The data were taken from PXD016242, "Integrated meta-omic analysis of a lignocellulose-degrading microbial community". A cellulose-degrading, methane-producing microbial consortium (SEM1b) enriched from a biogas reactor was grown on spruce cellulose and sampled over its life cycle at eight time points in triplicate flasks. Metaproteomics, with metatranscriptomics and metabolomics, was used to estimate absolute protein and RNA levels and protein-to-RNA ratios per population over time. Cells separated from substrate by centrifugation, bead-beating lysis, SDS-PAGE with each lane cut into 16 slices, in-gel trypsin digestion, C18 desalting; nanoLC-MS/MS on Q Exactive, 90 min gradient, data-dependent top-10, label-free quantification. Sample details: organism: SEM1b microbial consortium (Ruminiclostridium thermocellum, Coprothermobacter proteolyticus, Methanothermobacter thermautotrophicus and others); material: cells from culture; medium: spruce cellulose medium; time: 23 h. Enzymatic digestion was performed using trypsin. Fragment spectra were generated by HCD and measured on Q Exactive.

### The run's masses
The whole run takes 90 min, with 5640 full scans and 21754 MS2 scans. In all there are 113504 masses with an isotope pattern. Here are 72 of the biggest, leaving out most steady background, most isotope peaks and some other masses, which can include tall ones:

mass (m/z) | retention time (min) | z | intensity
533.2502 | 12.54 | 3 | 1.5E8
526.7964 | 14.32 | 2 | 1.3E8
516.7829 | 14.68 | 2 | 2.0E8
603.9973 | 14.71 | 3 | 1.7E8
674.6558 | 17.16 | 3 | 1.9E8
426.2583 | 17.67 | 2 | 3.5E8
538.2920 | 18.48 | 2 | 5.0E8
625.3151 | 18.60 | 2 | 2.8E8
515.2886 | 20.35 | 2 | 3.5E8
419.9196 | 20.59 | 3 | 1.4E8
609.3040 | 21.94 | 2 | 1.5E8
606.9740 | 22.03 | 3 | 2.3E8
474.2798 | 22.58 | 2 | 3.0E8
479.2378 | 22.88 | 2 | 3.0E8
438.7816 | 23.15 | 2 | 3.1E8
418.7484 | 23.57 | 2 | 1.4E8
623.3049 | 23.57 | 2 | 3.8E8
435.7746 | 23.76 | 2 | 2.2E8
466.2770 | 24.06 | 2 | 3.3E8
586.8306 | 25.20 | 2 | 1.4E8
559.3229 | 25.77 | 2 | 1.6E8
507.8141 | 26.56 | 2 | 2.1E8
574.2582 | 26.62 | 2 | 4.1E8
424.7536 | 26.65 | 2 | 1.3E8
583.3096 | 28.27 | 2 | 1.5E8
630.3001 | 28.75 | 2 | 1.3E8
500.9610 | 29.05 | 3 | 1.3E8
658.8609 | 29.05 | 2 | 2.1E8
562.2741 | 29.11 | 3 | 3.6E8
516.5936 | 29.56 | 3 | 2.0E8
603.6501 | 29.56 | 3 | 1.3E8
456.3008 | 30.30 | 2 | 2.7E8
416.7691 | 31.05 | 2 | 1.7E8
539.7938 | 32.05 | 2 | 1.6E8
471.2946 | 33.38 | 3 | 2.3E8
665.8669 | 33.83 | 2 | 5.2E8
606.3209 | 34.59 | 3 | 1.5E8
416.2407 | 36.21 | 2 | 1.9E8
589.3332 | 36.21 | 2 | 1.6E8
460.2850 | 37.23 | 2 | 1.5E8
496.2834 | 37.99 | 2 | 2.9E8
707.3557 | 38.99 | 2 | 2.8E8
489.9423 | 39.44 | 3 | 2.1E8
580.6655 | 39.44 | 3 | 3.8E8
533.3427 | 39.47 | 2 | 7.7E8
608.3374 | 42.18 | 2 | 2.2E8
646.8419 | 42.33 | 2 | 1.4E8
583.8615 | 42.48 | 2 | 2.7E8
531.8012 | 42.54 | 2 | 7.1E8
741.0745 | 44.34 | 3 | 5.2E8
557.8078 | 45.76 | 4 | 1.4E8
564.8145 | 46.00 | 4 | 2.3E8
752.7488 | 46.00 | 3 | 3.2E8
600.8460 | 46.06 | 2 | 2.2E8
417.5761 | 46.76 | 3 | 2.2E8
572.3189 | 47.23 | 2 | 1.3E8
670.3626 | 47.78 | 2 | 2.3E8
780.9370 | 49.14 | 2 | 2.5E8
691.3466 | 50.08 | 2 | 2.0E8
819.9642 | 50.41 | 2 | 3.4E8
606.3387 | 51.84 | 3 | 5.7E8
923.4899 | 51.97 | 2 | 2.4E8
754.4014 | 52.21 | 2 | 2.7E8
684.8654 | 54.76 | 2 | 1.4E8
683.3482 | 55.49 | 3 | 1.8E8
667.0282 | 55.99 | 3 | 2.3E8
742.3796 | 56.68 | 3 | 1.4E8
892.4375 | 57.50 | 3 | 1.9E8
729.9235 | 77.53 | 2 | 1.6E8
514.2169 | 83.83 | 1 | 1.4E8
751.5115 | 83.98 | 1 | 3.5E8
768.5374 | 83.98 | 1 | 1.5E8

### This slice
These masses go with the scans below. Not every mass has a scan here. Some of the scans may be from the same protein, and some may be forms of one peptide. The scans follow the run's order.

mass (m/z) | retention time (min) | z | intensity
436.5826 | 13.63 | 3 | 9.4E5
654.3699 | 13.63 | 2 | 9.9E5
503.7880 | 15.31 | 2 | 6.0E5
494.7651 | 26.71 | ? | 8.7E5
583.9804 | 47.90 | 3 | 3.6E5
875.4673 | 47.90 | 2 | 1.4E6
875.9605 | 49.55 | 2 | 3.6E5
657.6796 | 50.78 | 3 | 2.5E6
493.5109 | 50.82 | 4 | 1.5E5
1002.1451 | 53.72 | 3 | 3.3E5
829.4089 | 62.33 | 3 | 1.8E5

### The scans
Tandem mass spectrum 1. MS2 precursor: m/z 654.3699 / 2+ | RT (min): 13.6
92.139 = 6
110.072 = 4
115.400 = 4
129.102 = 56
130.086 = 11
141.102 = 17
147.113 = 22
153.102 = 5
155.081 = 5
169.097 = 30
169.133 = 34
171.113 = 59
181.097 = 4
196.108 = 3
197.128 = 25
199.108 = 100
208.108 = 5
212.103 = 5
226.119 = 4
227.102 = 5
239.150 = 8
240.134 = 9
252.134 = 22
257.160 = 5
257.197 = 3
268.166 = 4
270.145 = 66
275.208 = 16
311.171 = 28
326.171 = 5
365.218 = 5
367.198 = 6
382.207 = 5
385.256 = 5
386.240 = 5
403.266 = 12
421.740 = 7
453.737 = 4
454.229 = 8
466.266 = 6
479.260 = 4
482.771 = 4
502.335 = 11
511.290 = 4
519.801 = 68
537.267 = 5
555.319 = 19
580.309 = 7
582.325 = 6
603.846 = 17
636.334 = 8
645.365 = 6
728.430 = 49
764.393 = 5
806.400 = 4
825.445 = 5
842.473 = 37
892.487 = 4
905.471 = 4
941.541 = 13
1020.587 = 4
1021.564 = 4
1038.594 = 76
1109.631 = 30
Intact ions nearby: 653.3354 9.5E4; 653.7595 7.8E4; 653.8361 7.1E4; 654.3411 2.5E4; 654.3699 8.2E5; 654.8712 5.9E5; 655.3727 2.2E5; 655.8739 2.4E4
Matched peaks:
- y(1)-H2O, 129.102
- y(1)-NH3, 130.086
- internal PA-CO, 141.102
- y(1), 147.113
- internal PA, 169.097
- internal PV-CO, 169.133
- a(2), 171.113
- b(2)-H2O, 181.097
- internal PV, 197.128
- b(2), 199.108
- internal NP, 212.103
- internal PE, 227.102
- b(3)-H2O, 252.134
- internal QK, 257.160
- y(2)-H2O, 257.197
- internal APV, 268.166
- b(3), 270.145
- y(2), 275.208
- internal PVN, 311.171
- internal PEV, 326.171
- internal PAPV, 365.218
- b(4), 367.198
- internal APVN, 382.207
- y(3)-H2O, 385.256
- y(3)-NH3, 386.240
- y(3), 403.266
- y(7)²⁺, 421.740
- internal PEVQ, 454.229
- b(5), 466.266
- internal PAPVN, 479.260
- y(4), 502.335
- y(9)-NH3²⁺, 511.290
- y(9)²⁺, 519.801
- internal PVNPE, 537.267
- y(10)²⁺, 555.319
- b(6), 580.309
- internal PEVQK, 582.325
- y(11)²⁺, 603.846
- internal PVNPEV, 636.334
- prec-H2O²⁺, 645.365
- y(6), 728.430
- b(8), 806.400
- y(7)-NH3, 825.445
- y(7), 842.473
- b(9), 905.471
- y(8), 941.541
- y(9)-H2O, 1020.587
- y(9)-NH3, 1021.564
- y(9), 1038.594
- y(10), 1109.631
Best hit: TPAPVNPEVQKK - 99%

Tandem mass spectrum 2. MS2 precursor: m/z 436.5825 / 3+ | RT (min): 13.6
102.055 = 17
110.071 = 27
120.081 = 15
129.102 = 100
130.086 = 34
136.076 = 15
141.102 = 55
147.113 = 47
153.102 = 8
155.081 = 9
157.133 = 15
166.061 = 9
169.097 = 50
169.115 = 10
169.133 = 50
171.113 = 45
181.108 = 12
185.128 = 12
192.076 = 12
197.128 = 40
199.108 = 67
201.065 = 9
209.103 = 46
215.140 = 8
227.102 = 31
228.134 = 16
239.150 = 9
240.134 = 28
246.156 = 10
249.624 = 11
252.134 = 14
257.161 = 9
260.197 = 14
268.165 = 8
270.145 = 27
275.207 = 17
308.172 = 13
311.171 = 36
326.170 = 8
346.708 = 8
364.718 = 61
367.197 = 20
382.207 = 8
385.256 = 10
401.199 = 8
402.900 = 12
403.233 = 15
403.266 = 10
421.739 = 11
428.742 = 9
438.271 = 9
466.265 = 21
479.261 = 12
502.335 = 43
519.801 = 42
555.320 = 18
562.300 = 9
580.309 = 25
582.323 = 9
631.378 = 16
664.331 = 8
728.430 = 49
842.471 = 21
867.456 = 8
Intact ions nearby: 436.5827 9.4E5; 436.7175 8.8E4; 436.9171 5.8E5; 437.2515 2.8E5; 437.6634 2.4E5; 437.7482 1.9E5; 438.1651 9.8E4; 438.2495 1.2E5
The same neutral mass as scan 1, at another charge and at about the same time. The peaks in common include that scan's y(2), y(3), y(4), y(6), y(7), y(7)²⁺, y(9)²⁺ and y(10)²⁺.
Matched peaks:
- imm. E, 102.055
- y(1)-H2O, 129.102
- y(1)-NH3, 130.086
- internal PA-CO, 141.102
- y(1), 147.113
- internal PA, 169.097
- internal PV-CO, 169.133
- a(2), 171.113
- internal PV, 197.128
- b(2), 199.108
- internal PE, 227.102
- internal VQ, 228.134
- b(3)-H2O, 252.134
- internal QK, 257.161
- internal APV, 268.165
- b(3), 270.145
- y(2), 275.207
- internal PVN, 311.171
- internal PEV, 326.170
- y(6)²⁺, 364.718
- b(4), 367.197
- internal APVN, 382.207
- y(3)-H2O, 385.256
- y(11)³⁺, 402.900
- y(11)³⁺ M+1, 403.233
- y(3), 403.266
- y(7)²⁺, 421.739
- a(5), 438.271
- b(5), 466.265
- internal PAPVN, 479.261
- y(4), 502.335
- y(9)²⁺, 519.801
- y(10)²⁺, 555.320
- b(6)-H2O, 562.300
- b(6), 580.309
- internal PEVQK, 582.323
- y(5), 631.378
- y(6), 728.430
- y(7), 842.471
Best hit: TPAPVNPEVQKK - 99%

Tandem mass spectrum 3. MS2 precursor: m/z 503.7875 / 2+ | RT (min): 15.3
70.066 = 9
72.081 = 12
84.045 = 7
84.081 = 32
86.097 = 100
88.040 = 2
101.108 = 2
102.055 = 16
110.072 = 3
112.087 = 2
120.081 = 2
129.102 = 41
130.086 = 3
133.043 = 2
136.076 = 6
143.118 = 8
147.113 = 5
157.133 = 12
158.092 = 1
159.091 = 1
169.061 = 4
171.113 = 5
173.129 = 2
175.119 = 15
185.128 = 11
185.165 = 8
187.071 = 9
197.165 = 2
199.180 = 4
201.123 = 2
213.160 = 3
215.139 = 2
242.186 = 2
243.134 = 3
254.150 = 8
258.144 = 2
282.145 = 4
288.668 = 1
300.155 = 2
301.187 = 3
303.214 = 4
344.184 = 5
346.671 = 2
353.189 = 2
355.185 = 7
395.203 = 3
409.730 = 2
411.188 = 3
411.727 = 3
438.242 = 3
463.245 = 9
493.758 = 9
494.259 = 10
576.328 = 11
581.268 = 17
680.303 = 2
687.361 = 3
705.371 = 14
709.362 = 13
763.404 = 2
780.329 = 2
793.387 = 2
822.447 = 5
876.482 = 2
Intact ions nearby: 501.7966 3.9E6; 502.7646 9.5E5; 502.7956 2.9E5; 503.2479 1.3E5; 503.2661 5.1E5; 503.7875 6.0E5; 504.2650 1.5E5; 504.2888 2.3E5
Matched peaks:
- imm. E-H2O, 84.045
- imm. K-NH3, 84.081
- imm. L/I, 86.097
- imm. K, 101.108
- imm. E, 102.055
- imm. R-NH3, 112.087
- imm. Y, 136.076
- a(2), 157.133
- y(1)-NH3, 158.092
- y(1), 175.119
- b(2), 185.128
- y(6)-NH3²⁺, 346.671
- y(6)²⁺, 355.185
- y(3), 395.203
- y(7)²⁺, 411.727
- y(5), 581.268
- y(6), 709.362
- y(7), 822.447
Best hit: ALIKGEYGR - 70%

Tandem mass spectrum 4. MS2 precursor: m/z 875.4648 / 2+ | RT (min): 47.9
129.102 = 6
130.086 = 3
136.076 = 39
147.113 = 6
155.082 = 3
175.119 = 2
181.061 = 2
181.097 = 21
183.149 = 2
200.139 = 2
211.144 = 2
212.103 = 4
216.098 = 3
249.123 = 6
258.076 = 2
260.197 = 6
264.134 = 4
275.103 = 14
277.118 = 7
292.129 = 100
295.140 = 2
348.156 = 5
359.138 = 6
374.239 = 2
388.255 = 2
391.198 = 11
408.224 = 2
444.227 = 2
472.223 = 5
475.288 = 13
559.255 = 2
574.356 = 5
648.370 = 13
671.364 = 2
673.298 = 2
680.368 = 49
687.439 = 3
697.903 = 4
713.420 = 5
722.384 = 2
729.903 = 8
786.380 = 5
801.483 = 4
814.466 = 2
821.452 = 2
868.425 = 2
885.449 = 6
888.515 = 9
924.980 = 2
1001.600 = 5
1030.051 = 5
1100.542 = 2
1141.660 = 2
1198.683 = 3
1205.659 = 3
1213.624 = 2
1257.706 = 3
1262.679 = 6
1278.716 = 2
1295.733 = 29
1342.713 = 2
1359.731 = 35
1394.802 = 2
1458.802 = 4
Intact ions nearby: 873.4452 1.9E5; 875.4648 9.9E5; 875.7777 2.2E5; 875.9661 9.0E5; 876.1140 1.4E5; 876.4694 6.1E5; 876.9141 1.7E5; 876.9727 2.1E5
Matched peaks:
- y(1)-H2O, 129.102
- y(1)-NH3, 130.086
- imm. Y, 136.076
- y(1), 147.113
- internal PG, 155.082
- internal PGG, 212.103
- internal SQ, 216.098
- y(2), 260.197
- a(2), 264.134
- b(2)-NH3, 275.103
- b(2), 292.129
- internal PGGM[Oxidation], 359.138
- y(3), 388.255
- b(3), 391.198
- internal PGGM[Oxidation]L, 472.223
- y(4), 475.288
- internal PGGM[Oxidation]LS, 559.255
- y(5), 574.356
- y(13)-CH4SO²⁺, 648.370
- y(13)-H2O²⁺, 671.364
- y(13)²⁺, 680.368
- y(6), 687.439
- y(14)-CH4SO²⁺, 697.903
- y(14)²⁺, 729.903
- y(7), 801.483
- b(9)-CH4SO, 885.449
- y(8), 888.515
- y(9), 1001.600
- y(11)-CH4SO, 1141.660
- y(12)-CH4SO, 1198.683
- y(11), 1205.659
- y(12), 1262.679
- y(13)-CH4SO, 1295.733
- y(13)-NH3, 1342.713
- y(13), 1359.731
- y(14)-CH4SO, 1394.802
- y(14), 1458.802
Best hit: YQVPGGM[Oxidation]LSNLVSQLK - 99%

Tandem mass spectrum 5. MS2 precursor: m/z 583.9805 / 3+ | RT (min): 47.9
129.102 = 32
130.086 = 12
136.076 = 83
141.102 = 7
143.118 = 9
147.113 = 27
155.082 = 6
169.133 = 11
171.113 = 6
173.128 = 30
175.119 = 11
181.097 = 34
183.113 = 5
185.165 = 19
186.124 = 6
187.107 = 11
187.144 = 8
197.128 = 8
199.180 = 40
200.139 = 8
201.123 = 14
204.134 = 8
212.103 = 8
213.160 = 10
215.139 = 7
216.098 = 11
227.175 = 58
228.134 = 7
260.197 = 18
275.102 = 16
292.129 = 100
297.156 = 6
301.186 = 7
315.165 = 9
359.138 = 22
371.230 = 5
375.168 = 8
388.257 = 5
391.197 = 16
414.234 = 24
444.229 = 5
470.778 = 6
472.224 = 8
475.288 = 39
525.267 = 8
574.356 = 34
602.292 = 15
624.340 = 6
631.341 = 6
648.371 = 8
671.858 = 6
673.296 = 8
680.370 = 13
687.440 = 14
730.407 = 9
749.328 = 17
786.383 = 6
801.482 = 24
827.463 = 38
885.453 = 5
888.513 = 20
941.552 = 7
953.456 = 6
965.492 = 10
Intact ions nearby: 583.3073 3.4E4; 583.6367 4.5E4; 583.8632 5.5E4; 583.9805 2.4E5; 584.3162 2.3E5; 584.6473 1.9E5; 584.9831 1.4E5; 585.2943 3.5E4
Same neutral mass as scan 4, in a different charge state and at about the same time. Shared peaks include scan 4's y(2), y(3), y(4), y(5), y(6), y(7), y(8) and y(13)²⁺.
Matched peaks:
- y(1)-H2O, 129.102
- y(1)-NH3, 130.086
- imm. Y, 136.076
- y(1), 147.113
- internal PG, 155.082
- internal VP-CO, 169.133
- internal LS-CO, 173.128
- internal LS-H2O, 183.113
- internal LV-CO, 185.165
- internal VS, 187.107
- internal VP, 197.128
- internal QV-CO, 200.139
- internal LS, 201.123
- internal PGG, 212.103
- internal LV, 213.160
- internal SQ, 216.098
- internal QV, 228.134
- y(2), 260.197
- b(2)-NH3, 275.102
- b(2), 292.129
- internal LSN-H2O, 297.156
- internal LSN, 315.165
- internal PGGM[Oxidation], 359.138
- y(3)-NH3, 371.230
- internal GGM[Oxidation]L, 375.168
- y(3), 388.257
- b(3), 391.197
- internal SNLV, 414.234
- internal PGGM[Oxidation]L, 472.224
- y(4), 475.288
- y(5), 574.356
- b(6), 602.292
- y(13)-CH4SO²⁺, 648.371
- y(13)-NH3²⁺, 671.858
- y(13)²⁺, 680.370
- y(6), 687.440
- b(7), 749.328
- y(7), 801.482
- y(8), 888.513
Best hit: YQVPGGM[Oxidation]LSNLVSQLK - 99%

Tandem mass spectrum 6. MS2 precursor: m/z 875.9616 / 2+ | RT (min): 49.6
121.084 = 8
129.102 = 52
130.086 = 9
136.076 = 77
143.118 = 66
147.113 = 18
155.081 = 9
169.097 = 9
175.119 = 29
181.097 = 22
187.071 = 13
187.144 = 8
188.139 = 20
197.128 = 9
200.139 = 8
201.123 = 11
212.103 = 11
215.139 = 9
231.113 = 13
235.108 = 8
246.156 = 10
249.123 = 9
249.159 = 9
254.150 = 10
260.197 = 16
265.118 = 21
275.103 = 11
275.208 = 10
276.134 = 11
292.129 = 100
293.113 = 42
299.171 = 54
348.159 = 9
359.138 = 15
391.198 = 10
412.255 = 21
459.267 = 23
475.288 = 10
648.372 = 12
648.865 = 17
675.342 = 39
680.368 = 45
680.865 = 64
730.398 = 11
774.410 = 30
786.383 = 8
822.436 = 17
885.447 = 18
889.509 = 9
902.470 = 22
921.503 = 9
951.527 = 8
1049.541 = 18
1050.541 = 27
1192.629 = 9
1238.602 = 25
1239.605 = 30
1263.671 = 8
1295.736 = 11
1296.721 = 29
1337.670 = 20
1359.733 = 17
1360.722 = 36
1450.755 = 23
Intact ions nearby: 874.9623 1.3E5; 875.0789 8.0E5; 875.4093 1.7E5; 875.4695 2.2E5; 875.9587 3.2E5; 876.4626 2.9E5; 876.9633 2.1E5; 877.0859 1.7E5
Against scan 5, this peptide measures about 0.99 Da heavier. Shared peaks include that scan's b(2), b(3), y(1), y(2) and y(4). Shifted by that mass, divided by the ion's charge: that scan's y(8) to 889.509, y(13)²⁺ to 680.865.
Matched peaks:
- y(1)-H2O, 129.102
- y(1)-NH3, 130.086
- imm. Y, 136.076
- y(1), 147.113
- internal PGG, 212.103
- internal VPG, 254.150
- y(2), 260.197
- b(2)-NH3, 275.103
- b(2), 292.129
- internal M[Oxidation]LS, 348.159
- internal PGGM[Oxidation], 359.138
- b(3), 391.198
- y(4), 475.288
- y(13)-CH4SO²⁺, 648.865
- y(13)²⁺, 680.865
- y(14)²⁺, 730.398
- b(9)-CH4SO, 885.447
- y(8), 889.509
- y(12), 1263.671
- y(13)-CH4SO, 1296.721
- y(13), 1360.722
Best hit: YQVPGGM[Oxidation]LSN[Deamidated]LVSQLK - 70%; or YQVPGGM[Oxidation]LSNLVSQ[Deamidated]LK - 5%

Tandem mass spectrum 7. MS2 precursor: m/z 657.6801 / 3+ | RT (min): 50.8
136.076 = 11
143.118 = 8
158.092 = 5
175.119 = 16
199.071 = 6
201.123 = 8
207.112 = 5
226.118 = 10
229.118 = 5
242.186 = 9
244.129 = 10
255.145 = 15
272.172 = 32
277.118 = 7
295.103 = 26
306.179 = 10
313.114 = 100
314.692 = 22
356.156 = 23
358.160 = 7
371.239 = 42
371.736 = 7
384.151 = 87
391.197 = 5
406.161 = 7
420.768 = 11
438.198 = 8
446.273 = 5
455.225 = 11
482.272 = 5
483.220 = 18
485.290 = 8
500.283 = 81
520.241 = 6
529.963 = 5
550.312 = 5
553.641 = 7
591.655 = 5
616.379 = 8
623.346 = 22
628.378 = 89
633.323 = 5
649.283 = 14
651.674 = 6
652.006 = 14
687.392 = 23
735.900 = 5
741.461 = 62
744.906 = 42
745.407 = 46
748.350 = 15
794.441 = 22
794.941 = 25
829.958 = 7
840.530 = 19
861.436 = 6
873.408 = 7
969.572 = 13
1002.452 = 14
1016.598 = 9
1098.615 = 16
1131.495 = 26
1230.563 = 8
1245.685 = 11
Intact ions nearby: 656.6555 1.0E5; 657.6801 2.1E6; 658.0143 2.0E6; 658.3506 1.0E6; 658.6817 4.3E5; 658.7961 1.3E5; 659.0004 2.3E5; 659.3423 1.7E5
Matched peaks:
- y(1)-NH3, 158.092
- y(1), 175.119
- b(2), 199.071
- internal EV-CO, 201.123
- internal EV, 229.118
- internal LK, 242.186
- internal DK, 244.129
- y(2)-NH3, 255.145
- y(2), 272.172
- internal FE, 277.118
- b(3)-H2O, 295.103
- y(5)-NH3²⁺, 306.179
- b(3), 313.114
- y(5)²⁺, 314.692
- a(4), 356.156
- internal EEV, 358.160
- y(3), 371.239
- b(4), 384.151
- internal DKF, 391.197
- internal FEE, 406.161
- y(7)²⁺, 420.768
- a(5), 455.225
- y(4)-H2O, 482.272
- b(5), 483.220
- y(8)²⁺, 485.290
- y(4), 500.283
- internal DKFE, 520.241
- y(14)³⁺, 553.641
- y(15)³⁺, 591.655
- y(10)²⁺, 623.346
- y(5), 628.378
- prec-H2O³⁺, 651.674
- prec-NH3³⁺, 652.006
- y(11)²⁺, 687.392
- y(12)-H2O²⁺, 735.900
- y(6), 741.461
- y(12)²⁺, 744.906
- y(12)²⁺ M+1, 745.407
- y(13)²⁺, 794.441
- y(13)²⁺ M+1, 794.941
- y(14)²⁺, 829.958
- y(7), 840.530
- b(8), 873.408
- y(8), 969.572
- b(9), 1002.452
- y(9), 1098.615
- b(10), 1131.495
- b(11), 1230.563
- y(10), 1245.685
Best hit: [Gln->pyro-Glu]-QSNAVDKFEEVLKEVPR - 99%

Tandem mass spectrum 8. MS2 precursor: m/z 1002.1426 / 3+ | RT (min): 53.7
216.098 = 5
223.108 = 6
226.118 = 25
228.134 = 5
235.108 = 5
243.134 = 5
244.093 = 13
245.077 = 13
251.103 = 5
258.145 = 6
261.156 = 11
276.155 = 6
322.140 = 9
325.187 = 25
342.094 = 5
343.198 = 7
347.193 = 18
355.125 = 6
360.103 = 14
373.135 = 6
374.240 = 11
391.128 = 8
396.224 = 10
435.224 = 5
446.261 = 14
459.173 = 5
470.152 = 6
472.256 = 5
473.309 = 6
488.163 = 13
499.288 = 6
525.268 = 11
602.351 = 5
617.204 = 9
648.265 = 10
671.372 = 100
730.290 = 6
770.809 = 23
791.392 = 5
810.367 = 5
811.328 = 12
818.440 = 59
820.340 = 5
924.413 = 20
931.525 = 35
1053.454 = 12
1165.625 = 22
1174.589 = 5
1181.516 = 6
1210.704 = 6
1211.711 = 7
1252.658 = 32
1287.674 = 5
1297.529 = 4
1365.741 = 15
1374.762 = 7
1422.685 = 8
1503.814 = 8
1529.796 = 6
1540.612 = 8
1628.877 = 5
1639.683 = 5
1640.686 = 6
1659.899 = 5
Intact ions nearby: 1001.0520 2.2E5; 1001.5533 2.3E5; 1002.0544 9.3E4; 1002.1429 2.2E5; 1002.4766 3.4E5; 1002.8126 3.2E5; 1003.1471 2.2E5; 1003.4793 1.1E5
Matched peaks:
- a(2), 216.098
- internal SY-CO, 223.108
- internal PQ, 226.118
- internal QV, 228.134
- internal YA, 235.108
- internal LE, 243.134
- b(2), 244.093
- internal DE, 245.077
- internal SY, 251.103
- y(2)-H2O, 258.145
- y(2), 276.155
- internal SYA, 322.140
- internal PQV, 325.187
- internal DED-H2O, 342.094
- y(3), 347.193
- internal EQD-H2O, 355.125
- internal DED, 360.103
- internal EQD, 373.135
- b(3), 391.128
- internal PQVA, 396.224
- internal LSYA, 435.224
- y(4), 446.261
- internal DEDV, 459.173
- internal FPQV, 472.256
- internal QDED, 488.163
- internal PQVAE, 525.268
- b(5), 648.265
- y(6), 671.372
- b(12)²⁺, 770.809
- b(6), 811.328
- y(7), 818.440
- b(13)²⁺, 820.340
- b(7), 924.413
- y(8), 931.525
- b(8), 1053.454
- y(10), 1165.625
- b(9), 1181.516
- y(11), 1252.658
- y(12), 1365.741
- b(12), 1540.612
- b(13), 1639.683
- b(13) M+1, 1640.686
Best hit: NEM[Oxidation]KEYLEQDEDVLSYALFPQVAEK - 99%

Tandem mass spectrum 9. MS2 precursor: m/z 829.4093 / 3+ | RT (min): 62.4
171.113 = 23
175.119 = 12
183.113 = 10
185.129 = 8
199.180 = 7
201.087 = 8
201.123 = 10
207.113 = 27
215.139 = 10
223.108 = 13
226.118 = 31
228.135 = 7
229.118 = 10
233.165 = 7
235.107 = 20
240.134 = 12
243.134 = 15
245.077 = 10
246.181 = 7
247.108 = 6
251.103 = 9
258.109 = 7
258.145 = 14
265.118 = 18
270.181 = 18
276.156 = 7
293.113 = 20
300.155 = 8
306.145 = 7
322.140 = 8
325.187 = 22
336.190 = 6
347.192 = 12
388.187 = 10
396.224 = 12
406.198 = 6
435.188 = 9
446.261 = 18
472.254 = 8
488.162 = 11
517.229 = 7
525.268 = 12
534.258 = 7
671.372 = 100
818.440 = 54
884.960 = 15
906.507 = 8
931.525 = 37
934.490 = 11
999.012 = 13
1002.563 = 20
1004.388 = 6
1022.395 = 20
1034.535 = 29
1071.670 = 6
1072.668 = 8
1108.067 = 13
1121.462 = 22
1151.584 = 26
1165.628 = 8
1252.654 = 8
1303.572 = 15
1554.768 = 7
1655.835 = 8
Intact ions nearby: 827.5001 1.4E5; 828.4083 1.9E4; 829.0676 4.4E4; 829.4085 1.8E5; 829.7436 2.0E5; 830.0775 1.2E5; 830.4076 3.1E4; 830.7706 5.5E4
Against scan 8, this peptide measures about 518.20 Da lighter. The peaks in common include scan 8's y(2), y(3), y(4), y(6), y(7), y(8), y(10) and y(11). Moved by the same mass: scan 8's b(12) to 1022.395 (b(8) here), b(13) to 1121.462 (b(9) here).
Matched peaks:
- internal VA, 171.113
- internal LS-H2O, 183.113
- internal AL, 185.129
- internal AE, 201.087
- internal LS, 201.123
- internal YA-CO, 207.113
- internal LE-CO, 215.139
- internal SY-CO, 223.108
- internal PQ, 226.118
- internal QV, 228.135
- internal YA, 235.107
- internal LE, 243.134
- internal DE, 245.077
- internal SY, 251.103
- internal EQ, 258.109
- y(2)-H2O, 258.145
- a(2), 265.118
- y(2), 276.156
- b(2), 293.113
- internal VAE, 300.155
- internal SYA, 322.140
- internal PQV, 325.187
- y(6)²⁺, 336.190
- y(3), 347.192
- b(3)-H2O, 388.187
- internal PQVA, 396.224
- b(3), 406.198
- y(4), 446.261
- internal FPQV, 472.254
- internal QDED, 488.162
- b(4)-H2O, 517.229
- internal PQVAE, 525.268
- internal YLEQ, 534.258
- y(6), 671.372
- y(7), 818.440
- y(8), 931.525
- y(9), 1002.563
- b(8)-H2O, 1004.388
- b(8), 1022.395
- b(9), 1121.462
- y(10), 1165.628
- y(11), 1252.654
- b(11)-H2O, 1303.572
Best hit: EYLEQDEDVLSYALFPQVAEK - 99%

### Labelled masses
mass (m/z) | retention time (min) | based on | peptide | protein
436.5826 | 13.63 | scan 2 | TPAPVNPEVQKK | Conserved carboxylase region (A3DDA7)
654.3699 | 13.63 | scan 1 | TPAPVNPEVQKK | Conserved carboxylase region (A3DDA7)
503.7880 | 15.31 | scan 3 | ALIKGEYGR (uncertain) | Conserved carboxylase region (A3DDA7), if the peptide is right
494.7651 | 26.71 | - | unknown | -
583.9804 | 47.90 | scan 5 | YQVPGGM[Oxidation]LSNLVSQLK | Conserved carboxylase region (A3DDA7)
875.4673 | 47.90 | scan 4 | YQVPGGM[Oxidation]LSNLVSQLK | Conserved carboxylase region (A3DDA7)
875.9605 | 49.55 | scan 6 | YQVPGGM[Oxidation]LSN[Deamidated]LVSQLK (uncertain) | Conserved carboxylase region (A3DDA7), if the peptide is right
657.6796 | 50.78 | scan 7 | [Gln->pyro-Glu]-QSNAVDKFEEVLKEVPR | Conserved carboxylase region (A3DDA7)
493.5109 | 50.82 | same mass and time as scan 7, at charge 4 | [Gln->pyro-Glu]-QSNAVDKFEEVLKEVPR | Conserved carboxylase region (A3DDA7)
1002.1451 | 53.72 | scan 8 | NEM[Oxidation]KEYLEQDEDVLSYALFPQVAEK | Conserved carboxylase region (A3DDA7)
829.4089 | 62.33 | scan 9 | EYLEQDEDVLSYALFPQVAEK | Conserved carboxylase region (A3DDA7)

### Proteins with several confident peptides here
- Scans 1, 2, 4, 5, 7, 8 and 9: 5 peptides of Conserved carboxylase region (Cthe_0701, A3DDA7, Acetivibrio thermocellus). These scans cover residues 297-329, 379-390 and 415-439 of its 465 residues. Scans 3 and 6 may belong here too.